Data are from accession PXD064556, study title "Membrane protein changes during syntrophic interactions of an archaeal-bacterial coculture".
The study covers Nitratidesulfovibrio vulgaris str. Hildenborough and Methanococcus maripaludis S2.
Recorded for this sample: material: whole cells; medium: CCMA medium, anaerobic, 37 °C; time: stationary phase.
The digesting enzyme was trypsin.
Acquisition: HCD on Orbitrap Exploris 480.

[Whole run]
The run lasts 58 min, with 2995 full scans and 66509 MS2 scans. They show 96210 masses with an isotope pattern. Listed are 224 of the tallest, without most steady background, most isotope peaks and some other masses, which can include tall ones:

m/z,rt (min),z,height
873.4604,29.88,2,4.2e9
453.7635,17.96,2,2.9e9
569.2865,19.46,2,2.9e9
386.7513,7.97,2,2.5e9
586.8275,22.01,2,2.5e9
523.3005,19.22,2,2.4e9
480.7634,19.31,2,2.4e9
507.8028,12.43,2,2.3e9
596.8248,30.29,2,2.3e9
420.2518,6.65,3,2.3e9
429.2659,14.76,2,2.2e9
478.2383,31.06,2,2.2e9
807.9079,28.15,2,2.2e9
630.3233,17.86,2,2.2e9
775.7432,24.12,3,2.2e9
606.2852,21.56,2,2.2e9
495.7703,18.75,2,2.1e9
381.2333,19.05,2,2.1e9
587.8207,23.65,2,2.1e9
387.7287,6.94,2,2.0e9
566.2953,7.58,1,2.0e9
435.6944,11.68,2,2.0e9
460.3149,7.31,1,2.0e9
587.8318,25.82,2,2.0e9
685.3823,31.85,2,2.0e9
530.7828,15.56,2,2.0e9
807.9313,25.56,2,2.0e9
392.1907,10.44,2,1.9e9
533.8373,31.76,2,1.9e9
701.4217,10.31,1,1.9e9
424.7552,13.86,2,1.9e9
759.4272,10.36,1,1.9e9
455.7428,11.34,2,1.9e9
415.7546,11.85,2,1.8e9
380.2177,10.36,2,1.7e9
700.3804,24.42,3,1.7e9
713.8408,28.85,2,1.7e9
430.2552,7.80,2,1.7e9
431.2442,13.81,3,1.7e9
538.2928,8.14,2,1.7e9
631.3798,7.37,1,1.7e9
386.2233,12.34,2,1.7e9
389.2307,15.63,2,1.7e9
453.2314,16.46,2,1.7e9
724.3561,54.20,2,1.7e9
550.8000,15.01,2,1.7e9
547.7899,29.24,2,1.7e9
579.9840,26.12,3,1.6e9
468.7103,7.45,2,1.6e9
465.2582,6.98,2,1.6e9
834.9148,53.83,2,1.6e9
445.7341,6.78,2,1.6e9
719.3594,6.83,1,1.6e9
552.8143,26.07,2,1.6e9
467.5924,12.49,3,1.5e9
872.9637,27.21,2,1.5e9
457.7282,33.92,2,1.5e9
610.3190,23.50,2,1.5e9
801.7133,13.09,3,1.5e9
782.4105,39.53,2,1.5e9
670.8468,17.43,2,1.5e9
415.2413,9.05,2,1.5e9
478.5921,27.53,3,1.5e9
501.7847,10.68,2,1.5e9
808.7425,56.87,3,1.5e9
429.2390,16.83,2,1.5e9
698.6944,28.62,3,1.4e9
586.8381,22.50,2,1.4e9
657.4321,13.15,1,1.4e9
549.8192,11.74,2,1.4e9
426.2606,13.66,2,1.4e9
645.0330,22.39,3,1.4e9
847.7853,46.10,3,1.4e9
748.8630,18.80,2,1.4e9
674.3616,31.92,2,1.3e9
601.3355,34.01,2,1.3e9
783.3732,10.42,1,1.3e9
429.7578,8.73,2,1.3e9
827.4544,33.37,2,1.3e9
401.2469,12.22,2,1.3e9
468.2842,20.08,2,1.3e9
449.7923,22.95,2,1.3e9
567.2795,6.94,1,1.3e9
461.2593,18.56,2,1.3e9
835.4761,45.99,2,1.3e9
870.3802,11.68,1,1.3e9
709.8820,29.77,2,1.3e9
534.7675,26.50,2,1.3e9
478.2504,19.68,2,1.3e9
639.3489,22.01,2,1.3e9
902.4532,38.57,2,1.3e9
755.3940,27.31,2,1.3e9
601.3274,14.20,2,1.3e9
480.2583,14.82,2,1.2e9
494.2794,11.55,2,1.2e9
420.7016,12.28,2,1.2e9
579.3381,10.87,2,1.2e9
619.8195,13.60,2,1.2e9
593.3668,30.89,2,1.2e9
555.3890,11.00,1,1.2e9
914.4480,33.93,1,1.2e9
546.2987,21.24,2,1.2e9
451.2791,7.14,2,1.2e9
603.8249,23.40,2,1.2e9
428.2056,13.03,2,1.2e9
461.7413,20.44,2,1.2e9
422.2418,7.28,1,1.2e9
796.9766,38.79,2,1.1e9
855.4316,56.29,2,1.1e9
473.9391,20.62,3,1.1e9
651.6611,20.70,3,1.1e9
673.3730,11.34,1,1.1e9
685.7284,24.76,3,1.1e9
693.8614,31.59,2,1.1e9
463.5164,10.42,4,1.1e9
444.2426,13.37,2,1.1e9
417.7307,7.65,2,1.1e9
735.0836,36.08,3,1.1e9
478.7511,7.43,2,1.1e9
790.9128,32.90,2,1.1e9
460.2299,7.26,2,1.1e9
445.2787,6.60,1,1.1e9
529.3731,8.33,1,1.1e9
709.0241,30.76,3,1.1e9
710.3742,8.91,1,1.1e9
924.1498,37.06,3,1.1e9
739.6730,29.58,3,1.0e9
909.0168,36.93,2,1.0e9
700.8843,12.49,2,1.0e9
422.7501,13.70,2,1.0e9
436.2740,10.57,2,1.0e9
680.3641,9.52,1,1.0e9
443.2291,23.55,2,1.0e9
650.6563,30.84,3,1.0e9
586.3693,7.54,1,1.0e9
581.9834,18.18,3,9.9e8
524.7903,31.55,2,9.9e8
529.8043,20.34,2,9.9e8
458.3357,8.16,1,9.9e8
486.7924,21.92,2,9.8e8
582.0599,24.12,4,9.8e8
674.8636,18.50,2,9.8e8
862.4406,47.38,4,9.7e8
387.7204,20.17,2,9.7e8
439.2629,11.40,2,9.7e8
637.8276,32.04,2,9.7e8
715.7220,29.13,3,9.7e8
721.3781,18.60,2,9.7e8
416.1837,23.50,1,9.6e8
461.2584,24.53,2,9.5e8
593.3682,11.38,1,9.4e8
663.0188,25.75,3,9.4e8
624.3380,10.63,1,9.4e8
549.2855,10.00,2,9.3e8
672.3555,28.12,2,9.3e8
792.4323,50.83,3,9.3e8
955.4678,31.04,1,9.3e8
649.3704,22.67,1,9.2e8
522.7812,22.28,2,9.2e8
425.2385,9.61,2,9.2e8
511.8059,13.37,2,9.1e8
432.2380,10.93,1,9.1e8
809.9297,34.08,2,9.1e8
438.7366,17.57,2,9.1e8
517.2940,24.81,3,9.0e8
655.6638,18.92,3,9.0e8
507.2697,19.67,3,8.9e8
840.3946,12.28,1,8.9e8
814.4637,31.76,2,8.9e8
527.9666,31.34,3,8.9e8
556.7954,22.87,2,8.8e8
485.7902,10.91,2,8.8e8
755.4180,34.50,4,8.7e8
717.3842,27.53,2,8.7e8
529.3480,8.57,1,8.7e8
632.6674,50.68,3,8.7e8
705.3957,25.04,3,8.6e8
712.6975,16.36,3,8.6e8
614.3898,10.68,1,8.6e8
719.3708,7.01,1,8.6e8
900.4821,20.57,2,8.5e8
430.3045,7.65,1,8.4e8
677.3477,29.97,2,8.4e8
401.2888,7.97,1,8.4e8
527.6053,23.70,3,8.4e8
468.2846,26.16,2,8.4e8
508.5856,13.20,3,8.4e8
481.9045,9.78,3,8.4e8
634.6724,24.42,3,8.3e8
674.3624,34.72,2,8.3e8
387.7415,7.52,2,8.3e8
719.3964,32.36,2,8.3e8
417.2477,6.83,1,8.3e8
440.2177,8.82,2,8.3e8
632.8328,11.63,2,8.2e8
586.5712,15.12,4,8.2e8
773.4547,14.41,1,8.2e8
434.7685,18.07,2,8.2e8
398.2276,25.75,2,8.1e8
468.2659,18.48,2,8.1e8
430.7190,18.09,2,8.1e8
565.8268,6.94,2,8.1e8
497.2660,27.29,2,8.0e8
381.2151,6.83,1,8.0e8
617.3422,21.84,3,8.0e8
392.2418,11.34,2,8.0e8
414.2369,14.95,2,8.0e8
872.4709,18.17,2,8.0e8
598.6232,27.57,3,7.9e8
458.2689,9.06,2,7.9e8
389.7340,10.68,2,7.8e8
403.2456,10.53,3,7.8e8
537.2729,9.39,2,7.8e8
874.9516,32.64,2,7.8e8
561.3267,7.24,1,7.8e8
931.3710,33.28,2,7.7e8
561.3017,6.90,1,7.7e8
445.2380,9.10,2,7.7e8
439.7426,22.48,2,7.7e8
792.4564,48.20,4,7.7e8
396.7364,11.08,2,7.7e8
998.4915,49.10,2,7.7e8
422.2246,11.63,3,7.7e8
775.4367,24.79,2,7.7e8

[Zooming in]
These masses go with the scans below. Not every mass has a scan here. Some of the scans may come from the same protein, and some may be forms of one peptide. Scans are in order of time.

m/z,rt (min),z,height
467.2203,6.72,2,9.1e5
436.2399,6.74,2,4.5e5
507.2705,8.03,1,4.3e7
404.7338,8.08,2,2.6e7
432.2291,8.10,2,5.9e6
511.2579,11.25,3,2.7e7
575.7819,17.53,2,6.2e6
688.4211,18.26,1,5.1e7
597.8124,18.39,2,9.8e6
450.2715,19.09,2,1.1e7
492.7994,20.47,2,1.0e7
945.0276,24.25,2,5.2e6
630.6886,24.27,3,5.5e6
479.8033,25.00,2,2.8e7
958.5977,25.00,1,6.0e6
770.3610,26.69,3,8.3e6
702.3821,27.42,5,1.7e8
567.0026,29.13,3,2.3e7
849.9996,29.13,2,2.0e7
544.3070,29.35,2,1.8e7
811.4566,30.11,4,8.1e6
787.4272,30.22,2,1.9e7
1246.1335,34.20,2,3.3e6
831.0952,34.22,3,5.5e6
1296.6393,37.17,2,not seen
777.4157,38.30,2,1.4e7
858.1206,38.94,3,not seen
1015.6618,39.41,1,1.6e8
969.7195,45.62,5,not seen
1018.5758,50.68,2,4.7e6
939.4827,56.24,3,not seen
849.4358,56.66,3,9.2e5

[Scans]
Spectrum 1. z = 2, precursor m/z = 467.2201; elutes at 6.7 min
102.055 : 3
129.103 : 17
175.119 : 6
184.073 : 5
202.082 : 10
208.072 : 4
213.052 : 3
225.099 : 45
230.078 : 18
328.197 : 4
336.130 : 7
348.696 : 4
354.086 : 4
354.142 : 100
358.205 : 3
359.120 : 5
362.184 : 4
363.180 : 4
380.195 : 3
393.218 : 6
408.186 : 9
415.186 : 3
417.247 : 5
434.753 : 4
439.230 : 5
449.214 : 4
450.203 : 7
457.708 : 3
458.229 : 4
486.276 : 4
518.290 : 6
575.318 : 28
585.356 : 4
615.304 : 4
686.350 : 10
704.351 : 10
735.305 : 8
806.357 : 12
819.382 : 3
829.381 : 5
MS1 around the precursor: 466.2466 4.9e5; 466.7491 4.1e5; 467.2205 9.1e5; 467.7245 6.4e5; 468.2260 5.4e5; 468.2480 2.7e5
Ion assignments: E immonium 102.06, a2 202.08, b2-NH3 213.05, b2 230.08, int(KAGA) 328.20, b3 359.12, y5 417.25, y6 518.29, y7 575.32, y8-H2O 686.35, y8 704.35, y9 819.38
Assignment: NDEGTKAGAA
Reliability: high
From: Flagellar M-ring protein (fliF, Q72FA1, Nitratidesulfovibrio vulgaris)

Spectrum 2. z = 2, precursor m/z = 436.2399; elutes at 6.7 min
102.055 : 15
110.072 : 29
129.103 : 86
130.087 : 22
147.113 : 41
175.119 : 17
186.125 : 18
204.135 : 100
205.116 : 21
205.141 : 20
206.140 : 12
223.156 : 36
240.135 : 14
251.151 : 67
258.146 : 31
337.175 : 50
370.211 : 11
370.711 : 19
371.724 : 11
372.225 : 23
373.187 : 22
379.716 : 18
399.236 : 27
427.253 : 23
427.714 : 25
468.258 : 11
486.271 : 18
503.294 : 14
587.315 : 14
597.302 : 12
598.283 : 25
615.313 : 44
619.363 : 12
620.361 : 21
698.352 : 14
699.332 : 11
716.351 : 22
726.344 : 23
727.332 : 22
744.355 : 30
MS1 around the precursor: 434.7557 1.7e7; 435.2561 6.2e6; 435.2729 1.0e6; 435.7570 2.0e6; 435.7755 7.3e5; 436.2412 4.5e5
Ion assignments: no ion series assigned
Assignment: no peptide assigned

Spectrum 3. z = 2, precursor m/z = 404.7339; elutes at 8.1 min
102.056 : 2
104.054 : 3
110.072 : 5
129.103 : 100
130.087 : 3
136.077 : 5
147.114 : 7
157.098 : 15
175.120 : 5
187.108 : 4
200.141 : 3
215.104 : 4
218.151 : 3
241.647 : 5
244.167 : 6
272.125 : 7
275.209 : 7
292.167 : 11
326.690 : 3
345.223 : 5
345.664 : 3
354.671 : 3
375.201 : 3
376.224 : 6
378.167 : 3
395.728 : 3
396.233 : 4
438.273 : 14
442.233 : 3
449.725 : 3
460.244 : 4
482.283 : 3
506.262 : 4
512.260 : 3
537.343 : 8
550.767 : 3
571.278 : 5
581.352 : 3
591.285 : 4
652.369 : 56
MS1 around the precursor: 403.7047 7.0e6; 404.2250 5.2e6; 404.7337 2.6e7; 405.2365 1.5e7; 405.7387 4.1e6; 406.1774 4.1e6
Ion assignments: a2 129.10, y1-NH3 130.09, Y immonium 136.08, y1 147.11, b2 157.10, int(VD-CO) 187.11, int(VD) 215.10, b3 272.13, y2 275.21, int(YK) 292.17, y5(2+) 326.69, y6(2+) 376.22, int(DVY) 378.17, precursor-H2O(2+) 395.73, y3 438.27, int(DVYK) 506.26, y4 537.34, y5 652.37
Assignment: GVDVYKK
Reliability: high
From: Alcohol dehydrogenase, iron-containing (DVU_2405, Q729E6, Nitratidesulfovibrio vulgaris)

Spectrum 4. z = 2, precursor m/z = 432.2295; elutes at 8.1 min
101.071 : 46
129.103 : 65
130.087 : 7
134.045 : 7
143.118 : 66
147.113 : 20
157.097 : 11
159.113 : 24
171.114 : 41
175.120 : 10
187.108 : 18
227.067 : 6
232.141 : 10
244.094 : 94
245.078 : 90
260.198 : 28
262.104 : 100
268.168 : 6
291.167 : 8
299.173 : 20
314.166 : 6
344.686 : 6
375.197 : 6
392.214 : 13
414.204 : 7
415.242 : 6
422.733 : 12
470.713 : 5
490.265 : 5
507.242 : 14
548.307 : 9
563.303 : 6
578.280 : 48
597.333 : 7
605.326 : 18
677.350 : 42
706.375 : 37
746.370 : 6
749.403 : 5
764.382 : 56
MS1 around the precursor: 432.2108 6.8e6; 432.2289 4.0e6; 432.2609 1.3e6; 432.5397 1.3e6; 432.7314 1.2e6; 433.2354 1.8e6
Ion assignments: y1-H2O 129.10, y1-NH3 130.09, y1 147.11, a2 159.11, b2 187.11, b3-H2O 268.17, y3 291.17, y4 392.21, y5 507.24, y6 578.28, y7 677.35, y8-H2O 746.37, y8 764.38
Assignment: VSVADTSGK
Reliability: high
From: Flagellar M-ring protein (fliF, Q72FA1, Nitratidesulfovibrio vulgaris)

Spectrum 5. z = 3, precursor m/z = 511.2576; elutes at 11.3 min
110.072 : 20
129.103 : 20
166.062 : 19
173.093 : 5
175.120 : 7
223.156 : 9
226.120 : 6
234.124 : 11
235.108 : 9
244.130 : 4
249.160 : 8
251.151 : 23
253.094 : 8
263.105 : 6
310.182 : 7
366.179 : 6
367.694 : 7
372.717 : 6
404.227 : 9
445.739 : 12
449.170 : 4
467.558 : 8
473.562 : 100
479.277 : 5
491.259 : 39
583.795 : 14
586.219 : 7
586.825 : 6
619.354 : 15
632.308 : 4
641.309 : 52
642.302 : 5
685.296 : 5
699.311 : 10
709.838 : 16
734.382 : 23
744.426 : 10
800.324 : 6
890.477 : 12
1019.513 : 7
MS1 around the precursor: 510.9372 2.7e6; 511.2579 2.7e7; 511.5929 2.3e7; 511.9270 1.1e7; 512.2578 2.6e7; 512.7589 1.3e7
Ion assignments: H immonium 110.07, y1 175.12, a2 223.16, int(DF-CO) 235.11, int(DK) 244.13, b2 251.15, int(HD) 253.09, int(DF) 263.11, y5(2+) 310.18, b3 366.18, y6(2+) 367.69, y3 404.23, y8(2+) 445.74, int(DFEG) 449.17, y12(3+) 473.56, y4 491.26, y10(2+) 583.80, y5 619.35, y11-H2O(2+) 632.31, y11(2+) 641.31, b6 699.31, y12(2+) 709.84, y6 734.38, y8 890.48, y9 1019.51
Assignment: IHDFEGVDKSTQR
Reliability: high
From: Alcohol dehydrogenase, iron-containing (DVU_2405, Q729E6, Nitratidesulfovibrio vulgaris)

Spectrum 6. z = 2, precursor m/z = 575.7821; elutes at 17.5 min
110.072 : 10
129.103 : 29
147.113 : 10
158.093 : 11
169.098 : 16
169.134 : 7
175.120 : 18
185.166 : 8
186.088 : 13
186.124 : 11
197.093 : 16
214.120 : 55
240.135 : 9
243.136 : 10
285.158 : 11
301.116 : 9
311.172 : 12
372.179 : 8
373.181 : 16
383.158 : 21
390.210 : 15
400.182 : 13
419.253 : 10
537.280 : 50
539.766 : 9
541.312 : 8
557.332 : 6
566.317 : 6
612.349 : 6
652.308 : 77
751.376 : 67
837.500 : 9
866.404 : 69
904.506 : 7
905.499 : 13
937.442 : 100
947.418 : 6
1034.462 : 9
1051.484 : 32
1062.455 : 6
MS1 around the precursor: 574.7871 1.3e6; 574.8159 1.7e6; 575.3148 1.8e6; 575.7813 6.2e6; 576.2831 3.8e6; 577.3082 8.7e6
Ion assignments: y1-NH3 158.09, y1 175.12, int(NA) 186.09, a2 186.12, b2-NH3 197.09, b2 214.12, b3 285.16, int(NAD) 301.12, y3-NH3 373.18, b4-NH3 383.16, y3 390.21, b4 400.18, y4 537.28, y5 652.31, y6 751.38, y7 866.40, y8 937.44, y9-NH3 1034.46, y9 1051.48
Assignment: VNADVDFSQR
Reliability: high
From: Flagellar M-ring protein (fliF, Q72FA1, Nitratidesulfovibrio vulgaris)

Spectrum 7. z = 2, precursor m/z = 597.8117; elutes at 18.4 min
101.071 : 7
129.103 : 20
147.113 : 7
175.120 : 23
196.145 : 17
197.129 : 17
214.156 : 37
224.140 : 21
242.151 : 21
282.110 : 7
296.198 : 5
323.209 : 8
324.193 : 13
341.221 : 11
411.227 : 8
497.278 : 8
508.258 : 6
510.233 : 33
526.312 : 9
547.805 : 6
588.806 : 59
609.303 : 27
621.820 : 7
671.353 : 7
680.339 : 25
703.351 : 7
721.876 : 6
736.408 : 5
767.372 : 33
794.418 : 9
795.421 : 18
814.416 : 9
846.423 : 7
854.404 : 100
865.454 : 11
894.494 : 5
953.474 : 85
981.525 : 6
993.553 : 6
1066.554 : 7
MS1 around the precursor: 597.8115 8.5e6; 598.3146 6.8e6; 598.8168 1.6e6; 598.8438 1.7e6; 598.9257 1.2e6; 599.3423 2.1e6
Ion assignments: a1 101.07, y1 175.12, a2 214.16, b2-H2O 224.14, b2 242.15, b3-H2O 323.21, b3-NH3 324.19, b3 341.22, b4-NH3 411.23, b5-H2O 497.28, y4 510.23, precursor-H2O(2+) 588.81, y5 609.30, y6 680.34, y7 767.37, y8 854.40, y9 953.47, y10 1066.55
Assignment: QLVSSAVGYDR
Reliability: high
From: Flagellar M-ring protein (fliF, Q72FA1, Nitratidesulfovibrio vulgaris)

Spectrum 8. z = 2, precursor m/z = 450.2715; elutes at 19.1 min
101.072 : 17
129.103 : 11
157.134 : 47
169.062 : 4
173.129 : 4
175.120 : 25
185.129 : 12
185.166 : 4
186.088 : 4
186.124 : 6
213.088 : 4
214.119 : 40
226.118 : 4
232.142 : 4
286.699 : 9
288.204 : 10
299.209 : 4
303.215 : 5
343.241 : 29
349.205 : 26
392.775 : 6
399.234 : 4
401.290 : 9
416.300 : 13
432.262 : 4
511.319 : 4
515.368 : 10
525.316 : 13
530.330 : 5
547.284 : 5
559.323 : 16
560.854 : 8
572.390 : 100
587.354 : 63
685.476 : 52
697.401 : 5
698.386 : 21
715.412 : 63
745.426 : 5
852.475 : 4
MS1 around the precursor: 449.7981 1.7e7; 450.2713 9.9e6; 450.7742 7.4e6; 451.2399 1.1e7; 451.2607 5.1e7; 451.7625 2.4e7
Ion assignments: Q immonium 101.07, a2 157.13, y1 175.12, b2 185.13, int(QG) 186.09, y2 288.20, y6-H2O(2+) 349.21, y3 401.29, y4 530.33, y5 587.35, y6-H2O 697.40, y6-NH3 698.39, y6 715.41
Assignment: ALQGELIR
Reliability: high
From: Flagellar M-ring protein (fliF, Q72FA1, Nitratidesulfovibrio vulgaris)
Looks chimeric with: GGVLGVLKR [z=2] - b3 214.12, y2 303.22, y3 416.30, y4 515.37, y5 572.39, y6 685.48

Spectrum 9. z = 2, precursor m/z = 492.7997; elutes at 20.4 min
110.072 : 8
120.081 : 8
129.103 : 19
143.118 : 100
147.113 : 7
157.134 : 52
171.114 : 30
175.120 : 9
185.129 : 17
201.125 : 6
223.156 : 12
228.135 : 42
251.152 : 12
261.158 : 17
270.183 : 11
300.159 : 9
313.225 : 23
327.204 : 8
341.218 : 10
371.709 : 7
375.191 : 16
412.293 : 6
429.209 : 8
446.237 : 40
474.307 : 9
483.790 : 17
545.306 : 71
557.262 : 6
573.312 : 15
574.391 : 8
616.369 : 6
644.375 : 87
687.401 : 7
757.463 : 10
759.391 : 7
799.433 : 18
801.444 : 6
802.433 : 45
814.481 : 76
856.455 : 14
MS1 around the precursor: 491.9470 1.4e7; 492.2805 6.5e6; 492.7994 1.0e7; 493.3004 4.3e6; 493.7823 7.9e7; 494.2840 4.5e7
Ion assignments: y1-H2O 129.10, a2 143.12, y1 147.11, b2 171.11, b3 228.14, y3 261.16, int(GLV) 270.18, a4 313.23, b4 341.22, y5-NH3 429.21, y5 446.24, precursor-H2O(2+) 483.79, y6 545.31, y7 644.38, y8 757.46, y9 814.48
Assignment: GIGLVVANGGK
Reliability: high
From: Alcohol dehydrogenase, iron-containing (DVU_2405, Q729E6, Nitratidesulfovibrio vulgaris)
Looks chimeric with: AIDALQEVK [z=2] - b2 185.13, b3 300.16, y5 616.37, y6 687.40, y7 802.43

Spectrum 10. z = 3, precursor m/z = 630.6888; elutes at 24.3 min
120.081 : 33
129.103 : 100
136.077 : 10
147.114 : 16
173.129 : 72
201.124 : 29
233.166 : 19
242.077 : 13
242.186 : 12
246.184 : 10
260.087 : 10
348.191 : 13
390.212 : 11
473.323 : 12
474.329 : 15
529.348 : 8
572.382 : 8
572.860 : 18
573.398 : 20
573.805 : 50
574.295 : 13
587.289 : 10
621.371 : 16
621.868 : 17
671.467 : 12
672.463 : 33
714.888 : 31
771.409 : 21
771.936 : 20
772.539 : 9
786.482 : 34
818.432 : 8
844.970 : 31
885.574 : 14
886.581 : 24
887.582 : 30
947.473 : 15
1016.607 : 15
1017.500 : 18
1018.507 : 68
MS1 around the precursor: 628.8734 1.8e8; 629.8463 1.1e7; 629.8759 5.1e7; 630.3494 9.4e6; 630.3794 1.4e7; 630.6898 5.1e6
Ion assignments: F immonium 120.08, y1-H2O 129.10, y1 147.11, y3(2+) 173.13, b2 201.12, y2 246.18, b3 348.19, y13(2+) 714.89, y8 786.48, y15(2+) 844.97
Assignment: SLFIEEQQKPSASVVVK at M+1
Reliability: fairly high
From: Flagellar M-ring protein (fliF, Q72FA1, Nitratidesulfovibrio vulgaris)

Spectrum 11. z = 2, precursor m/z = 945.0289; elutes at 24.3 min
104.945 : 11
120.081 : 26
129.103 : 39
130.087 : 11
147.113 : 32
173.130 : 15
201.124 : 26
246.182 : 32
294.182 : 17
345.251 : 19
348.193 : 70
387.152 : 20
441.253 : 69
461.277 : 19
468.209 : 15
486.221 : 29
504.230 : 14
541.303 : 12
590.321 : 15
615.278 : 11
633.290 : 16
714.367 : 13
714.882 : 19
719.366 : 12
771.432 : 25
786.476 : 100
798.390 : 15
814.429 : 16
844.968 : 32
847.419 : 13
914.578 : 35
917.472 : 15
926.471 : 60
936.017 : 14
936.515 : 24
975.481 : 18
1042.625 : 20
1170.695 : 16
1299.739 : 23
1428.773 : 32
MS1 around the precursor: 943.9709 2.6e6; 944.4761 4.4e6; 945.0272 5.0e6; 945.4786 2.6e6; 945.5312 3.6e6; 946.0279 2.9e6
Ion assignments: F immonium 120.08, y1-H2O 129.10, y1-NH3 130.09, y1 147.11, a2 173.13, b2 201.12, y2 246.18, y3 345.25, b3 348.19, int(EEQ) 387.15, b4 461.28, int(PSASVV) 541.30, b5 590.32, b13-H2O(2+) 714.37, b6 719.37, y14(2+) 771.43, y8 786.48, y15(2+) 844.97, b7 847.42, y9 914.58, precursor-H2O(2+) 936.02, precursor-NH3(2+) 936.52, b8 975.48, y10 1042.63, y11 1170.70, y12 1299.74, y13 1428.77
Assignment: SLFIEEQQKPSASVVVK
Reliability: high
From: Flagellar M-ring protein (fliF, Q72FA1, Nitratidesulfovibrio vulgaris)

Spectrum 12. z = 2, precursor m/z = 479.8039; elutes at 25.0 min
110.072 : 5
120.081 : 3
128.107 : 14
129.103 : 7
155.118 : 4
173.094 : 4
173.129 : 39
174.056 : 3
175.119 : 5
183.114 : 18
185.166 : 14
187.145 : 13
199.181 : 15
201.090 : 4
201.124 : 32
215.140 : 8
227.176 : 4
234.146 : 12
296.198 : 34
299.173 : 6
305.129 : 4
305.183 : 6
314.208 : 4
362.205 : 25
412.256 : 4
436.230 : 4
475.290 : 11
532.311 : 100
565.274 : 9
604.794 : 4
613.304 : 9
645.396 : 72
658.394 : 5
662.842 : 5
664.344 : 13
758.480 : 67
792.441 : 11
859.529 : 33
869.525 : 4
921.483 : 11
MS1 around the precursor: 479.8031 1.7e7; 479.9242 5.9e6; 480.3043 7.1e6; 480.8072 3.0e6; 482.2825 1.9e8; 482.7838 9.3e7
Ion assignments: y1-H2O 129.10, a2 173.13, b2-H2O 183.11, int(TL-CO) 187.15, int(LI-CO) 199.18, b2 201.12, int(TL) 215.14, int(LI) 227.18, y2 234.15, b3-H2O 296.20, int(GIGA) 299.17, y3 305.18, b3 314.21, y4 362.21, y5 475.29, y6 532.31, y7 645.40, y8 758.48, y9 859.53
Assignment: VTLIGIGASK
Reliability: high
From: Alcohol dehydrogenase, iron-containing (DVU_2405, Q729E6, Nitratidesulfovibrio vulgaris)

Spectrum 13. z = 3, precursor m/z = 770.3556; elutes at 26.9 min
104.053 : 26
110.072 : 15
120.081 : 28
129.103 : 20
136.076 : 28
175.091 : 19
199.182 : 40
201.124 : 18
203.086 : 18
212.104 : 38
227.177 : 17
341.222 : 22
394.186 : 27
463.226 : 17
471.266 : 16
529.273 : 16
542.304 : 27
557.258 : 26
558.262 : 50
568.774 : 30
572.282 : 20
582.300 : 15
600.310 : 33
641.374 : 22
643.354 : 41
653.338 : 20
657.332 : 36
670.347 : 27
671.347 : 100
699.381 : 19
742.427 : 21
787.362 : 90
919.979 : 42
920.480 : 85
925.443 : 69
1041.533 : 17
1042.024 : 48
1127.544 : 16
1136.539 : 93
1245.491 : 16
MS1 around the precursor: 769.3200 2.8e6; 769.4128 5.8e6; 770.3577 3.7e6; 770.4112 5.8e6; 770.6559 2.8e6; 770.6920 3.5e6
Ion assignments: M immonium 104.05, H immonium 110.07, y1-H2O 129.10, Y immonium 136.08, a2 175.09, b2 203.09, y8(2+) 463.23, y10(2+) 568.77, y8 925.44, y10 1136.54
Assignment: MAYSVYDETIPNPTDDNVHK
Reliability: low
From: Alcohol dehydrogenase, iron-containing (DVU_2405, Q729E6, Nitratidesulfovibrio vulgaris), if the peptide is right

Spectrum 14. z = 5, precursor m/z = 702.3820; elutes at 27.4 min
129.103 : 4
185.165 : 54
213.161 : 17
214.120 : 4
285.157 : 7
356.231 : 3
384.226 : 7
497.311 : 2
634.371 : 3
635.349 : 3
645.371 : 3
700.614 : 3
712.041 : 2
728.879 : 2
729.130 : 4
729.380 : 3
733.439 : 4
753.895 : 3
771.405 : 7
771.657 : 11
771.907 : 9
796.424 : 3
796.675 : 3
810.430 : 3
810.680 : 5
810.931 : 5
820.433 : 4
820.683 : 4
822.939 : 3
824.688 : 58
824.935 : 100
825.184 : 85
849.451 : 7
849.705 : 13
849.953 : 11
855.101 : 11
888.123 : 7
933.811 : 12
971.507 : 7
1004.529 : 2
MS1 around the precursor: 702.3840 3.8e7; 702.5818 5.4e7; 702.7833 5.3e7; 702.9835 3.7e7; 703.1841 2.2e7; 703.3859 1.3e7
Ion assignments: no ion series assigned
Assignment: unknown

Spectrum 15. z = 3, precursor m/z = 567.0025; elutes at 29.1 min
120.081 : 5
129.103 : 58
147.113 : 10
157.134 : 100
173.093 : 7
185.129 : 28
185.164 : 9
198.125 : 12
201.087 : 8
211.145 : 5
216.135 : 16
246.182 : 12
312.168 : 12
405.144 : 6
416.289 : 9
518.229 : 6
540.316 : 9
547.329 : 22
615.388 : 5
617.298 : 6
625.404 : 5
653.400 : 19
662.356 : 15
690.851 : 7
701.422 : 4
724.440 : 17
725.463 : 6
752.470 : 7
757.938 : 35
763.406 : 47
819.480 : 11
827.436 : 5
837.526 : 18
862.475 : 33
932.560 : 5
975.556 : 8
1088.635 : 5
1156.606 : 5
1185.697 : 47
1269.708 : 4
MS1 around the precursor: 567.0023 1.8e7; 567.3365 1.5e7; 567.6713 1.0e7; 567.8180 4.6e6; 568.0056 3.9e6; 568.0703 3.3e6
Ion assignments: y1-H2O 129.10, y1 147.11, a2 157.13, b2 185.13, int(SK-H2O) 198.13, int(PL) 211.15, int(SK) 216.14, y2 246.18, int(TDMG) 405.14, y4 416.29, y5 547.33, y6 662.36, b8 724.44, y15(2+) 757.94, y7 763.41, b9 837.53, y8 862.48, y9 975.56, y10 1088.64, y11 1185.70
Assignment: ALGGSKPLIVTDMGIVK
Reliability: high
From: Alcohol dehydrogenase, iron-containing (DVU_2405, Q729E6, Nitratidesulfovibrio vulgaris)

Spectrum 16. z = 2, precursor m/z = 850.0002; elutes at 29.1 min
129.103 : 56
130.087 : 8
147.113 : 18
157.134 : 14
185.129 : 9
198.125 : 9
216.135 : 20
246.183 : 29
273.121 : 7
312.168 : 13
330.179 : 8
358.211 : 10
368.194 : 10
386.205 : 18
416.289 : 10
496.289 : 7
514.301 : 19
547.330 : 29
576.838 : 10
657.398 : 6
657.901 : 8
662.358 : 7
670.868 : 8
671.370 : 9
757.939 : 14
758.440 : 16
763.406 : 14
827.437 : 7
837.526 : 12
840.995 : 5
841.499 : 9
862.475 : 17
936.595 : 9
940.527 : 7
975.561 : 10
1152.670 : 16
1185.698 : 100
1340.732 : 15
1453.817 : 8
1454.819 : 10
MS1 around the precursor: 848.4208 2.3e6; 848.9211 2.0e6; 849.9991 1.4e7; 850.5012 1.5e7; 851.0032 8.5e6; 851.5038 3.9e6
The same neutral mass as scan 15, at another charge and at about the same time. Recurring here: scan 15's y4, y5, y6, y7, y8, y9, y11 and y15(2+).
Ion assignments: y1-H2O 129.10, y1-NH3 130.09, y1 147.11, a2 157.13, b2 185.13, int(SK-H2O) 198.13, int(SK) 216.14, y2 246.18, int(GGSK) 330.18, a5 358.21, b5-H2O 368.19, b5 386.21, y4 416.29, b6-H2O 496.29, b6 514.30, y5 547.33, b12(2+) 576.84, y12(2+) 657.40, y12(2+) isotope 657.90, y6 662.36, b14(2+) 670.87, b14(2+) isotope 671.37, y15(2+) 757.94, y15(2+) isotope 758.44, y7 763.41, b9 837.53, precursor-H2O(2+) 841.00, precursor-H2O(2+) isotope 841.50, y8 862.48, b10 936.60, y9 975.56, b12 1152.67, y11 1185.70, b14 1340.73, b15 1453.82, b15 isotope 1454.82
Assignment: ALGGSKPLIVTDMGIVK
Reliability: high
From: Alcohol dehydrogenase, iron-containing (DVU_2405, Q729E6, Nitratidesulfovibrio vulgaris)

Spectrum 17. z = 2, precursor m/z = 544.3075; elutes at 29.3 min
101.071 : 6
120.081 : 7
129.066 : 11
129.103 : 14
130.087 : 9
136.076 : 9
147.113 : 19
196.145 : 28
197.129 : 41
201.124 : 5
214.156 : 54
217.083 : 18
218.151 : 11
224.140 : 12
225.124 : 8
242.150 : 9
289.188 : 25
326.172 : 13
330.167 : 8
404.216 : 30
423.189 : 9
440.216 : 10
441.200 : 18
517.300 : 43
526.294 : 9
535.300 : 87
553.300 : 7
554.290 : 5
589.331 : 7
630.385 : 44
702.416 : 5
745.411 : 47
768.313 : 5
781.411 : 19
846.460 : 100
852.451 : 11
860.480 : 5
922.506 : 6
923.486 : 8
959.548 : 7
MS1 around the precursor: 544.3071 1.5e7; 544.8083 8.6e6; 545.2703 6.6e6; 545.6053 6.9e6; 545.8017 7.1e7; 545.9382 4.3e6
Ion assignments: a1 101.07, y1-H2O 129.10, y1-NH3 130.09, y1 147.11, y2-NH3 201.12, a2 214.16, int(TD) 217.08, y2 218.15, b2-H2O 224.14, b2-NH3 225.12, b2 242.15, y3 289.19, b3-NH3 326.17, int(ITD) 330.17, y4 404.22, b4-H2O 440.22, b4-NH3 441.20, y5 517.30, precursor-H2O(2+) 535.30, b5-H2O 553.30, b5-NH3 554.29, y6 630.39, y7 745.41, b7-H2O 781.41, y8 846.46, b8-H2O 852.45, b9-H2O 923.49, y9 959.55
Assignment: QITDLLDAAK
Reliability: high
From: Alcohol dehydrogenase, iron-containing (DVU_2405, Q729E6, Nitratidesulfovibrio vulgaris)

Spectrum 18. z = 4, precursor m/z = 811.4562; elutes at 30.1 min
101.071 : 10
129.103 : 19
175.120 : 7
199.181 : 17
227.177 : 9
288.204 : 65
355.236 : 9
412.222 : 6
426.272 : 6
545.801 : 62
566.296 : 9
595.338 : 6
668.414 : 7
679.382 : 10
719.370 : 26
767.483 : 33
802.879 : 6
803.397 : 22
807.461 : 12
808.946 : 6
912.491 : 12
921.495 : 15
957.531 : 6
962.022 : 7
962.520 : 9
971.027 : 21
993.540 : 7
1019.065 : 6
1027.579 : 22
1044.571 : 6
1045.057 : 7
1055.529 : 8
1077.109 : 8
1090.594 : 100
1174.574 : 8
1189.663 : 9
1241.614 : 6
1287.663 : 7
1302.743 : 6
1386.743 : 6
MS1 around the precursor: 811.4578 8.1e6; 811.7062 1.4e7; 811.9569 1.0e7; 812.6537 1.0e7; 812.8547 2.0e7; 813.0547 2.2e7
Ion assignments: Q immonium 101.07, y1 175.12, a2 199.18, b2 227.18, y2 288.20, b3 355.24, int(PADK) 412.22, b4 426.27, y9(2+) 545.80, y4 566.30, y10(2+) 595.34, b6 668.41, y5 679.38, b7 767.48, y15(2+) 808.95, b17-H2O(2+) 912.49, b17(2+) 921.50, b18-H2O(2+) 962.02, b18-NH3(2+) 962.52, b18(2+) 971.03, y8 993.54, b19-NH3(2+) 1019.07, y19(2+) 1044.57, b20(2+) 1077.11, y9 1090.59, y10 1189.66, y11 1302.74
Assignment: LLQANKVPYKLENDGGTVLVPADKLYDLR
Reliability: high
From: Flagellar M-ring protein (fliF, Q72FA1, Nitratidesulfovibrio vulgaris)

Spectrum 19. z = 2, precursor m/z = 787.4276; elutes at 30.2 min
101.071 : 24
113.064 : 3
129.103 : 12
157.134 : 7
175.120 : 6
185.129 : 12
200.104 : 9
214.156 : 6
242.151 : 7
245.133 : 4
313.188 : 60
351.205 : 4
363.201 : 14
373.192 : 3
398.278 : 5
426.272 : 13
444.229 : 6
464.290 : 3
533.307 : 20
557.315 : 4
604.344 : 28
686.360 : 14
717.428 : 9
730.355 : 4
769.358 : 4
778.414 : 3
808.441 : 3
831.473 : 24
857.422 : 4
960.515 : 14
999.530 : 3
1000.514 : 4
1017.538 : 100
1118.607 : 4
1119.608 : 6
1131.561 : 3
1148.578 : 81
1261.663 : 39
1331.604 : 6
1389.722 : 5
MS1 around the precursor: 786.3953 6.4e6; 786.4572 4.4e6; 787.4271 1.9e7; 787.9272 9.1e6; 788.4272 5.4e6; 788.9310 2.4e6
Ion assignments: Q immonium 101.07, a2 157.13, y1 175.12, b2 185.13, int(AQ) 200.10, int(QL-CO) 214.16, int(QL) 242.15, int(LM) 245.13, b3 313.19, y3 363.20, int(QLM) 373.19, a4 398.28, b4 426.27, int(AQLM) 444.23, y5 533.31, b5 557.32, y6 604.34, y13-H2O(2+) 686.36, y7 717.43, precursor-H2O(2+) 778.41, y8 831.47, b8 857.42, y9 960.52, y10-H2O 999.53, y10-NH3 1000.51, y10 1017.54, y11-NH3 1131.56, y11 1148.58, y12 1261.66, y13 1389.72
Assignment: IAQLMGENIAGLSTR
Reliability: high
From: Alcohol dehydrogenase, iron-containing (DVU_2405, Q729E6, Nitratidesulfovibrio vulgaris)

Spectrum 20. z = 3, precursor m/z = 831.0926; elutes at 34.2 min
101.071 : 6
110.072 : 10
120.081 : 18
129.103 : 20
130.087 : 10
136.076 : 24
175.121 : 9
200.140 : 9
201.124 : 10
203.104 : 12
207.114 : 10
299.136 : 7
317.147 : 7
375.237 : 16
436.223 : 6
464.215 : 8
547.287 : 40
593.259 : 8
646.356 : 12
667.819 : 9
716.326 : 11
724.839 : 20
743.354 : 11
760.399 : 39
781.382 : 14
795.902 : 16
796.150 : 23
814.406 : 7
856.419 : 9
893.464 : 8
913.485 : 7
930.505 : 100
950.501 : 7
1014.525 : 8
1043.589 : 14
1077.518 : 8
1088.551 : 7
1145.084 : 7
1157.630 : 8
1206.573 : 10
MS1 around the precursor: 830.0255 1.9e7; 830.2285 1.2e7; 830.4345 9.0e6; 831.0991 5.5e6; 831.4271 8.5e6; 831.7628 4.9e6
Ion assignments: Q immonium 101.07, F immonium 120.08, y1 175.12, int(LS) 201.12, b2 203.10, b3-H2O 299.14, b3 317.15, y3 375.24, a4 436.22, b4 464.22, y5 547.29, b5 593.26, y6 646.36, b11(2+) 667.82, b12-NH3(2+) 716.33, b12(2+) 724.84, y7 760.40, b13(2+) 781.38, y8-NH3 814.41, y16(2+) 893.46, y9-NH3 913.49, y9 930.51, y18(2+) 1014.53, y10 1043.59, b9 1077.52, y20(2+) 1145.08, y11 1157.63, b10 1206.57
Assignment: TTNFEINKEEQNIVANVGDLSR
Reliability: high
From: Flagellar M-ring protein (fliF, Q72FA1, Nitratidesulfovibrio vulgaris)

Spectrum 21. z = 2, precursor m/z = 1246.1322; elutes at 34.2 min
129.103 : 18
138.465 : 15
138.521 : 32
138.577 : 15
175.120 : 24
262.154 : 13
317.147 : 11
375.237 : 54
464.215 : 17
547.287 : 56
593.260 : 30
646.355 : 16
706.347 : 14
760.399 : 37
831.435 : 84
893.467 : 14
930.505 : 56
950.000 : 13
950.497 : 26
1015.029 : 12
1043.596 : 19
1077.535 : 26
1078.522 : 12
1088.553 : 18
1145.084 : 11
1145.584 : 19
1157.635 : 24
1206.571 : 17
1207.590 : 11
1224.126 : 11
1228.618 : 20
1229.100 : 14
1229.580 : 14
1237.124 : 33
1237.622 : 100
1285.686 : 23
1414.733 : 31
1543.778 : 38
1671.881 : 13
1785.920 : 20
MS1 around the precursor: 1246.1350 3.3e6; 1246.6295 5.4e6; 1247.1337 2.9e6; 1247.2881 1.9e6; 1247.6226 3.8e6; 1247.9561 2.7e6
Same neutral mass as scan 20, in a different charge state and at about the same time. The peaks in common include scan 20's y5, y6, y7, y9, y10, y11, y16(2+) and y20(2+).
Ion assignments: y1 175.12, y2 262.15, b3 317.15, y3 375.24, b4 464.22, y5 547.29, b5 593.26, y6 646.36, b6 706.35, y7 760.40, y8 831.44, y16(2+) 893.47, y9 930.51, y17(2+) 950.00, y17(2+) isotope 950.50, y10 1043.60, b9 1077.54, y20(2+) 1145.08, y20(2+) isotope 1145.58, y11 1157.64, b10 1206.57, precursor-H2O(2+) 1237.12, precursor-NH3(2+) 1237.62, y12 1285.69, y13 1414.73, y14 1543.78, y15 1671.88, y16 1785.92
Assignment: TTNFEINKEEQNIVANVGDLSR
Reliability: high
From: Flagellar M-ring protein (fliF, Q72FA1, Nitratidesulfovibrio vulgaris)

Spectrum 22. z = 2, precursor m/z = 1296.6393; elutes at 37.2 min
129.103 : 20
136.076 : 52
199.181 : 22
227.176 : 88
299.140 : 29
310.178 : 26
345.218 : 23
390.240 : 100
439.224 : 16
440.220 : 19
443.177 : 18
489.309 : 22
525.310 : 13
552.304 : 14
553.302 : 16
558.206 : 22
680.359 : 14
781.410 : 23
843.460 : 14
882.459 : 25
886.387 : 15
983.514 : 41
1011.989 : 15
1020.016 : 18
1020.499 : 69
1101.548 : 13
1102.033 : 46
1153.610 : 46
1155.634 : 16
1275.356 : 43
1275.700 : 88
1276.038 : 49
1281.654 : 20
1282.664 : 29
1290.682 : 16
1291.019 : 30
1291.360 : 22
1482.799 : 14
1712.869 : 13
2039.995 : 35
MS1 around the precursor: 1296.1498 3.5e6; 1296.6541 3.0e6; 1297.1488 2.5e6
Ion assignments: y1-H2O 129.10, Y immonium 136.08, a2 199.18, b2 227.18, y2 310.18, b3 390.24, y3 439.22, int(LYY) 440.22, int(PTED) 443.18, a4 525.31, y4 552.30, b4 553.30, int(PTEDD) 558.21, y5 680.36, y6 781.41, y7 882.46, y8 983.51, y18-NH3(2+) 1011.99, y18(2+) 1020.50, y19(2+) 1102.03, y10 1153.61, y11 1282.66, y18 2040.00
Assignment: ILYYPTEDDSLQ[+0.9840]GLTTTQLEYK
Reliability: fairly high
From: Flagellar M-ring protein (fliF, Q72FA1, Nitratidesulfovibrio vulgaris)

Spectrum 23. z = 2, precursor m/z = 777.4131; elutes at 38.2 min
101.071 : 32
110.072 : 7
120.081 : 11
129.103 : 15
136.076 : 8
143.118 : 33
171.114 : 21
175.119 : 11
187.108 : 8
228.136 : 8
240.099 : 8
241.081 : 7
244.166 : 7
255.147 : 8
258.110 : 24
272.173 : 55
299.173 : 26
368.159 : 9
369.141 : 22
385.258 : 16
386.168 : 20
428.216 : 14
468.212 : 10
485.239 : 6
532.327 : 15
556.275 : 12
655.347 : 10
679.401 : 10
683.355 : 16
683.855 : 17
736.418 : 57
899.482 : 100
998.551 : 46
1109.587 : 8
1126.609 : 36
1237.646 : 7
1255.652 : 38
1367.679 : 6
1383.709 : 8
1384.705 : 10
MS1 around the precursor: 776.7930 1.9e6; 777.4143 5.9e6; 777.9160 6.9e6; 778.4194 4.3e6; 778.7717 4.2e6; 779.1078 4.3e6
Ion assignments: Q immonium 101.07, F immonium 120.08, Y immonium 136.08, a2 143.12, b2 171.11, y1 175.12, int(VQ) 228.14, int(QE-H2O) 240.10, y2-NH3 255.15, int(QE) 258.11, y2 272.17, b3 299.17, int(QEQ-H2O) 368.16, y3 385.26, int(QEQ) 386.17, b4 428.22, int(VQEQ) 485.24, y4 532.33, b5 556.28, b6 655.35, y5 679.40, y11-H2O(2+) 683.36, y11-H2O(2+) isotope 683.86, y6 736.42, y7 899.48, y8 998.55, y9-NH3 1109.59, y9 1126.61, y10-H2O 1237.65, y10 1255.65, y11 1383.71, y11 isotope 1384.71
Assignment: AVQEQVYGFFIPR
Reliability: high
From: Alcohol dehydrogenase, iron-containing (DVU_2405, Q729E6, Nitratidesulfovibrio vulgaris)

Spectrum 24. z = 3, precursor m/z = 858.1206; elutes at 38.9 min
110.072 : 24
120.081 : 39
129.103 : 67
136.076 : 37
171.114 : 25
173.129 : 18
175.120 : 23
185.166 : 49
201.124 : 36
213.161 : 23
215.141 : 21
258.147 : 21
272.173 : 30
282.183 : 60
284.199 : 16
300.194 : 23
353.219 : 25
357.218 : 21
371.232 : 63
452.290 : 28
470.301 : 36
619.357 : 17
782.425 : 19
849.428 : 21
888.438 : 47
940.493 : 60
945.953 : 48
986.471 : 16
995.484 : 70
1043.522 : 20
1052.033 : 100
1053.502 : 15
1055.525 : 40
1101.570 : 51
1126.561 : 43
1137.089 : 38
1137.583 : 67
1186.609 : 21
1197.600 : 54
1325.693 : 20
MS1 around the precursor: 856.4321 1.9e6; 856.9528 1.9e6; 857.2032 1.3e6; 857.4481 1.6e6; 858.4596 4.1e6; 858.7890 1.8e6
Ion assignments: F immonium 120.08, Y immonium 136.08, int(VA) 171.11, a2 173.13, y1 175.12, int(VI-CO) 185.17, b2 201.12, int(VI) 213.16, int(EK) 258.15, y2 272.17, b3-H2O 282.18, int(AVI) 284.20, b3 300.19, b4-H2O 353.22, int(SVAV) 357.22, b4 371.23, b5-H2O 452.29, b5 470.30, y5 619.36, y6 782.43, y16(2+) 888.44, y8 940.49, y17(2+) 945.95, y18-H2O(2+) 986.47, y18(2+) 995.48, y19-NH3(2+) 1043.52, y19(2+) 1052.03, y9 1055.53, b21(2+) 1101.57, y10 1126.56, y21(2+) 1137.09, y21(2+) isotope 1137.58, y22(2+) 1186.61, y11 1197.60, y12 1325.69
Assignment: LSVAVIVDGTYEKAADGTYTFVPR
Reliability: high
From: Flagellar M-ring protein (fliF, Q72FA1, Nitratidesulfovibrio vulgaris)

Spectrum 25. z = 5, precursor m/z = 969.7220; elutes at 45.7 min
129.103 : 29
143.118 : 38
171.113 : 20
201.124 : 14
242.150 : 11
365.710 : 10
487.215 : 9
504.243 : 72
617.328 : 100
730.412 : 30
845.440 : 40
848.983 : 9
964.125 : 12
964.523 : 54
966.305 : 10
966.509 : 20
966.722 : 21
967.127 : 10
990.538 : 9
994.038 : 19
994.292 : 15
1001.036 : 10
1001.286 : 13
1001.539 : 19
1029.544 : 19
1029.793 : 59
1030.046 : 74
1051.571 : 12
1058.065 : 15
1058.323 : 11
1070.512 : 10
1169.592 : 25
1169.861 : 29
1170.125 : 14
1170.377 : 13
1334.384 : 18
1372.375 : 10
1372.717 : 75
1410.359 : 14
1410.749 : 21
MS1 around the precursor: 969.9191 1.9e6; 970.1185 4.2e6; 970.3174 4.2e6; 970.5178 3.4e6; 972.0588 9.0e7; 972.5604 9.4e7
Ion assignments: no ion series assigned
Assignment: no reliable match

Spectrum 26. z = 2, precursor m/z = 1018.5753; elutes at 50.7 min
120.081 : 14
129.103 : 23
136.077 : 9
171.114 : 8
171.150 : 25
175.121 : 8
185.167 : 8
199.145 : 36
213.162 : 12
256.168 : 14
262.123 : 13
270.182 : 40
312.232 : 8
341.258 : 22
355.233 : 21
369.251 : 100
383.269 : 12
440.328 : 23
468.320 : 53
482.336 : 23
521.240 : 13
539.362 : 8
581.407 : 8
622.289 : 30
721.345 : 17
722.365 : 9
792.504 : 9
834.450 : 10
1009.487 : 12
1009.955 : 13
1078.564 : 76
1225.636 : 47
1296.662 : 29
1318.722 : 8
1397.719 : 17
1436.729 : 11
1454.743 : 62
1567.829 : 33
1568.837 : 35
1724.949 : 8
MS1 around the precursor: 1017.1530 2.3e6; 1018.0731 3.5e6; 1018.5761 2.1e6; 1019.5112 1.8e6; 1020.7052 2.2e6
Ion assignments: no ion series assigned
Assignment: unknown

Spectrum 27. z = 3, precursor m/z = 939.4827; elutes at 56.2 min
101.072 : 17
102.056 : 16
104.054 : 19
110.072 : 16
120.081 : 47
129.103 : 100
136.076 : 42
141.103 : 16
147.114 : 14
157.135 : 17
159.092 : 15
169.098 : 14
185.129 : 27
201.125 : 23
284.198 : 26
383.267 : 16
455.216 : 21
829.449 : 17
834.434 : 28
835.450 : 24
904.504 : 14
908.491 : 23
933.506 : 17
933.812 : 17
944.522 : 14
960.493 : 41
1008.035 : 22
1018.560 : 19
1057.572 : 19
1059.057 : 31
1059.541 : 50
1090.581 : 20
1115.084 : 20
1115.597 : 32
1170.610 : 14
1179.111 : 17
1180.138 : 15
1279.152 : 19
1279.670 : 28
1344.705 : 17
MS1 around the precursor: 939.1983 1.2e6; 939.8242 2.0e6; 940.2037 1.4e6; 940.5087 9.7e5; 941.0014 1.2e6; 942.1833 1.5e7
Ion assignments: Q immonium 101.07, E immonium 102.06, M immonium 104.05, y16(2+) 908.49, precursor-NH3(3+) 933.81, y18(2+) 1008.04, y19(2+) 1057.57, y20(2+) 1115.08, y21-NH3(2+) 1170.61, y21(2+) 1179.11, y23(2+) 1279.15
Assignment: KMEAQDVQAIVNLVVMAVEGMDRNR
Reliability: fairly high
From: Flagellar M-ring protein (fliF, Q72FA1, Nitratidesulfovibrio vulgaris)

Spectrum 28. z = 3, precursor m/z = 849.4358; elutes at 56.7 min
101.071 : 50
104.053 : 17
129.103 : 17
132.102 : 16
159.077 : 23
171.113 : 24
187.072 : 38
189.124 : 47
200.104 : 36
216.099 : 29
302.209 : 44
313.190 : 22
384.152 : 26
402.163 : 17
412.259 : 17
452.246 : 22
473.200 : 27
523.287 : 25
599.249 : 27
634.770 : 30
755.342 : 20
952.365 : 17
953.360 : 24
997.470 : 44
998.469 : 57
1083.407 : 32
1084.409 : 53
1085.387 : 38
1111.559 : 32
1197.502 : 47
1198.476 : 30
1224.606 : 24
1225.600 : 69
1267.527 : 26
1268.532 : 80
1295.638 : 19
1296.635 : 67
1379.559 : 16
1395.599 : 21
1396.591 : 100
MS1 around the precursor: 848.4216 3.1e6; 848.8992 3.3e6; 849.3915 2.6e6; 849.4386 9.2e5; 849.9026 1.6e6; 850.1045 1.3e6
Ion assignments: Q immonium 101.07, M immonium 104.05
Assignment: KMEAQDVQAIVNLVVMAVEGMDR
Reliability: low
From: Flagellar M-ring protein (fliF, Q72FA1, Nitratidesulfovibrio vulgaris), if the peptide is right

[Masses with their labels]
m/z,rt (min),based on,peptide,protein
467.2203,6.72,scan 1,NDEGTKAGAA,fliF
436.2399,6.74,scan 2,unassigned,-
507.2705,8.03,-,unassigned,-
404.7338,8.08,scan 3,GVDVYKK,"Alcohol dehydrogenase, iron-containing (Q729E6)"
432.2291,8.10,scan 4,VSVADTSGK,fliF
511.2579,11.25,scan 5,IHDFEGVDKSTQR,"Alcohol dehydrogenase, iron-containing (Q729E6)"
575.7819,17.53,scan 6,VNADVDFSQR,fliF
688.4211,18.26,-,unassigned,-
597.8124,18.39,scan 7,QLVSSAVGYDR,fliF
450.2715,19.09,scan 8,ALQGELIR,fliF
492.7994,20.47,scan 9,GIGLVVANGGK,"Alcohol dehydrogenase, iron-containing (Q729E6)"
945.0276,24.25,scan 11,SLFIEEQQKPSASVVVK,fliF
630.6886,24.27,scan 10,SLFIEEQQKPSASVVVK at M+1,fliF
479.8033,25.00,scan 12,VTLIGIGASK,"Alcohol dehydrogenase, iron-containing (Q729E6)"
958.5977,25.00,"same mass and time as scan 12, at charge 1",VTLIGIGASK,"Alcohol dehydrogenase, iron-containing (Q729E6)"
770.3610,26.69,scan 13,MAYSVYDETIPNPTDDNVHK (uncertain),"Alcohol dehydrogenase, iron-containing (Q729E6), if the peptide is right"
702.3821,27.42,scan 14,unassigned,-
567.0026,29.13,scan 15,ALGGSKPLIVTDMGIVK,"Alcohol dehydrogenase, iron-containing (Q729E6)"
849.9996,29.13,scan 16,ALGGSKPLIVTDMGIVK,"Alcohol dehydrogenase, iron-containing (Q729E6)"
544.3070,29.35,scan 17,QITDLLDAAK,"Alcohol dehydrogenase, iron-containing (Q729E6)"
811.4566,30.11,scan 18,LLQANKVPYKLENDGGTVLVPADKLYDLR,fliF
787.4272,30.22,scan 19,IAQLMGENIAGLSTR,"Alcohol dehydrogenase, iron-containing (Q729E6)"
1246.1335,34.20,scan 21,TTNFEINKEEQNIVANVGDLSR,fliF
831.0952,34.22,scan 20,TTNFEINKEEQNIVANVGDLSR,fliF
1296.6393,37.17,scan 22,ILYYPTEDDSLQ[+0.9840]GLTTTQLEYK,fliF
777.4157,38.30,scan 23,AVQEQVYGFFIPR,"Alcohol dehydrogenase, iron-containing (Q729E6)"
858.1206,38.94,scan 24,LSVAVIVDGTYEKAADGTYTFVPR,fliF
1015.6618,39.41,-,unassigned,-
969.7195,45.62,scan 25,unassigned,-
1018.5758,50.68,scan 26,unassigned,-
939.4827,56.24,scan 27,KMEAQDVQAIVNLVVMAVEGMDRNR,fliF
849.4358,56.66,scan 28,KMEAQDVQAIVNLVVMAVEGMDR (only a guess),"fliF, if the peptide is right"

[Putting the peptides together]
- Scans 1, 4, 6, 7, 8, 10, 11, 18, 20, 21, 22, 24 and 27: 11 peptides of Flagellar M-ring protein (fliF, Q72FA1, Nitratidesulfovibrio vulgaris). These scans cover residues 68-96, 134-141, 162-178, 184-239, 267-276, 335-380, 390-400 and 529-538 of its 538 residues. Scan 28 may belong here too.
- Scans 3, 5, 9, 12, 15, 16, 17, 19 and 23: 8 peptides of Alcohol dehydrogenase, iron-containing (DVU_2405, Q729E6, Nitratidesulfovibrio vulgaris). These scans cover residues 2-24, 32-48, 54-63, 84-90, 110-133 and 307-321 of its 393 residues. Scan 13 may belong here too.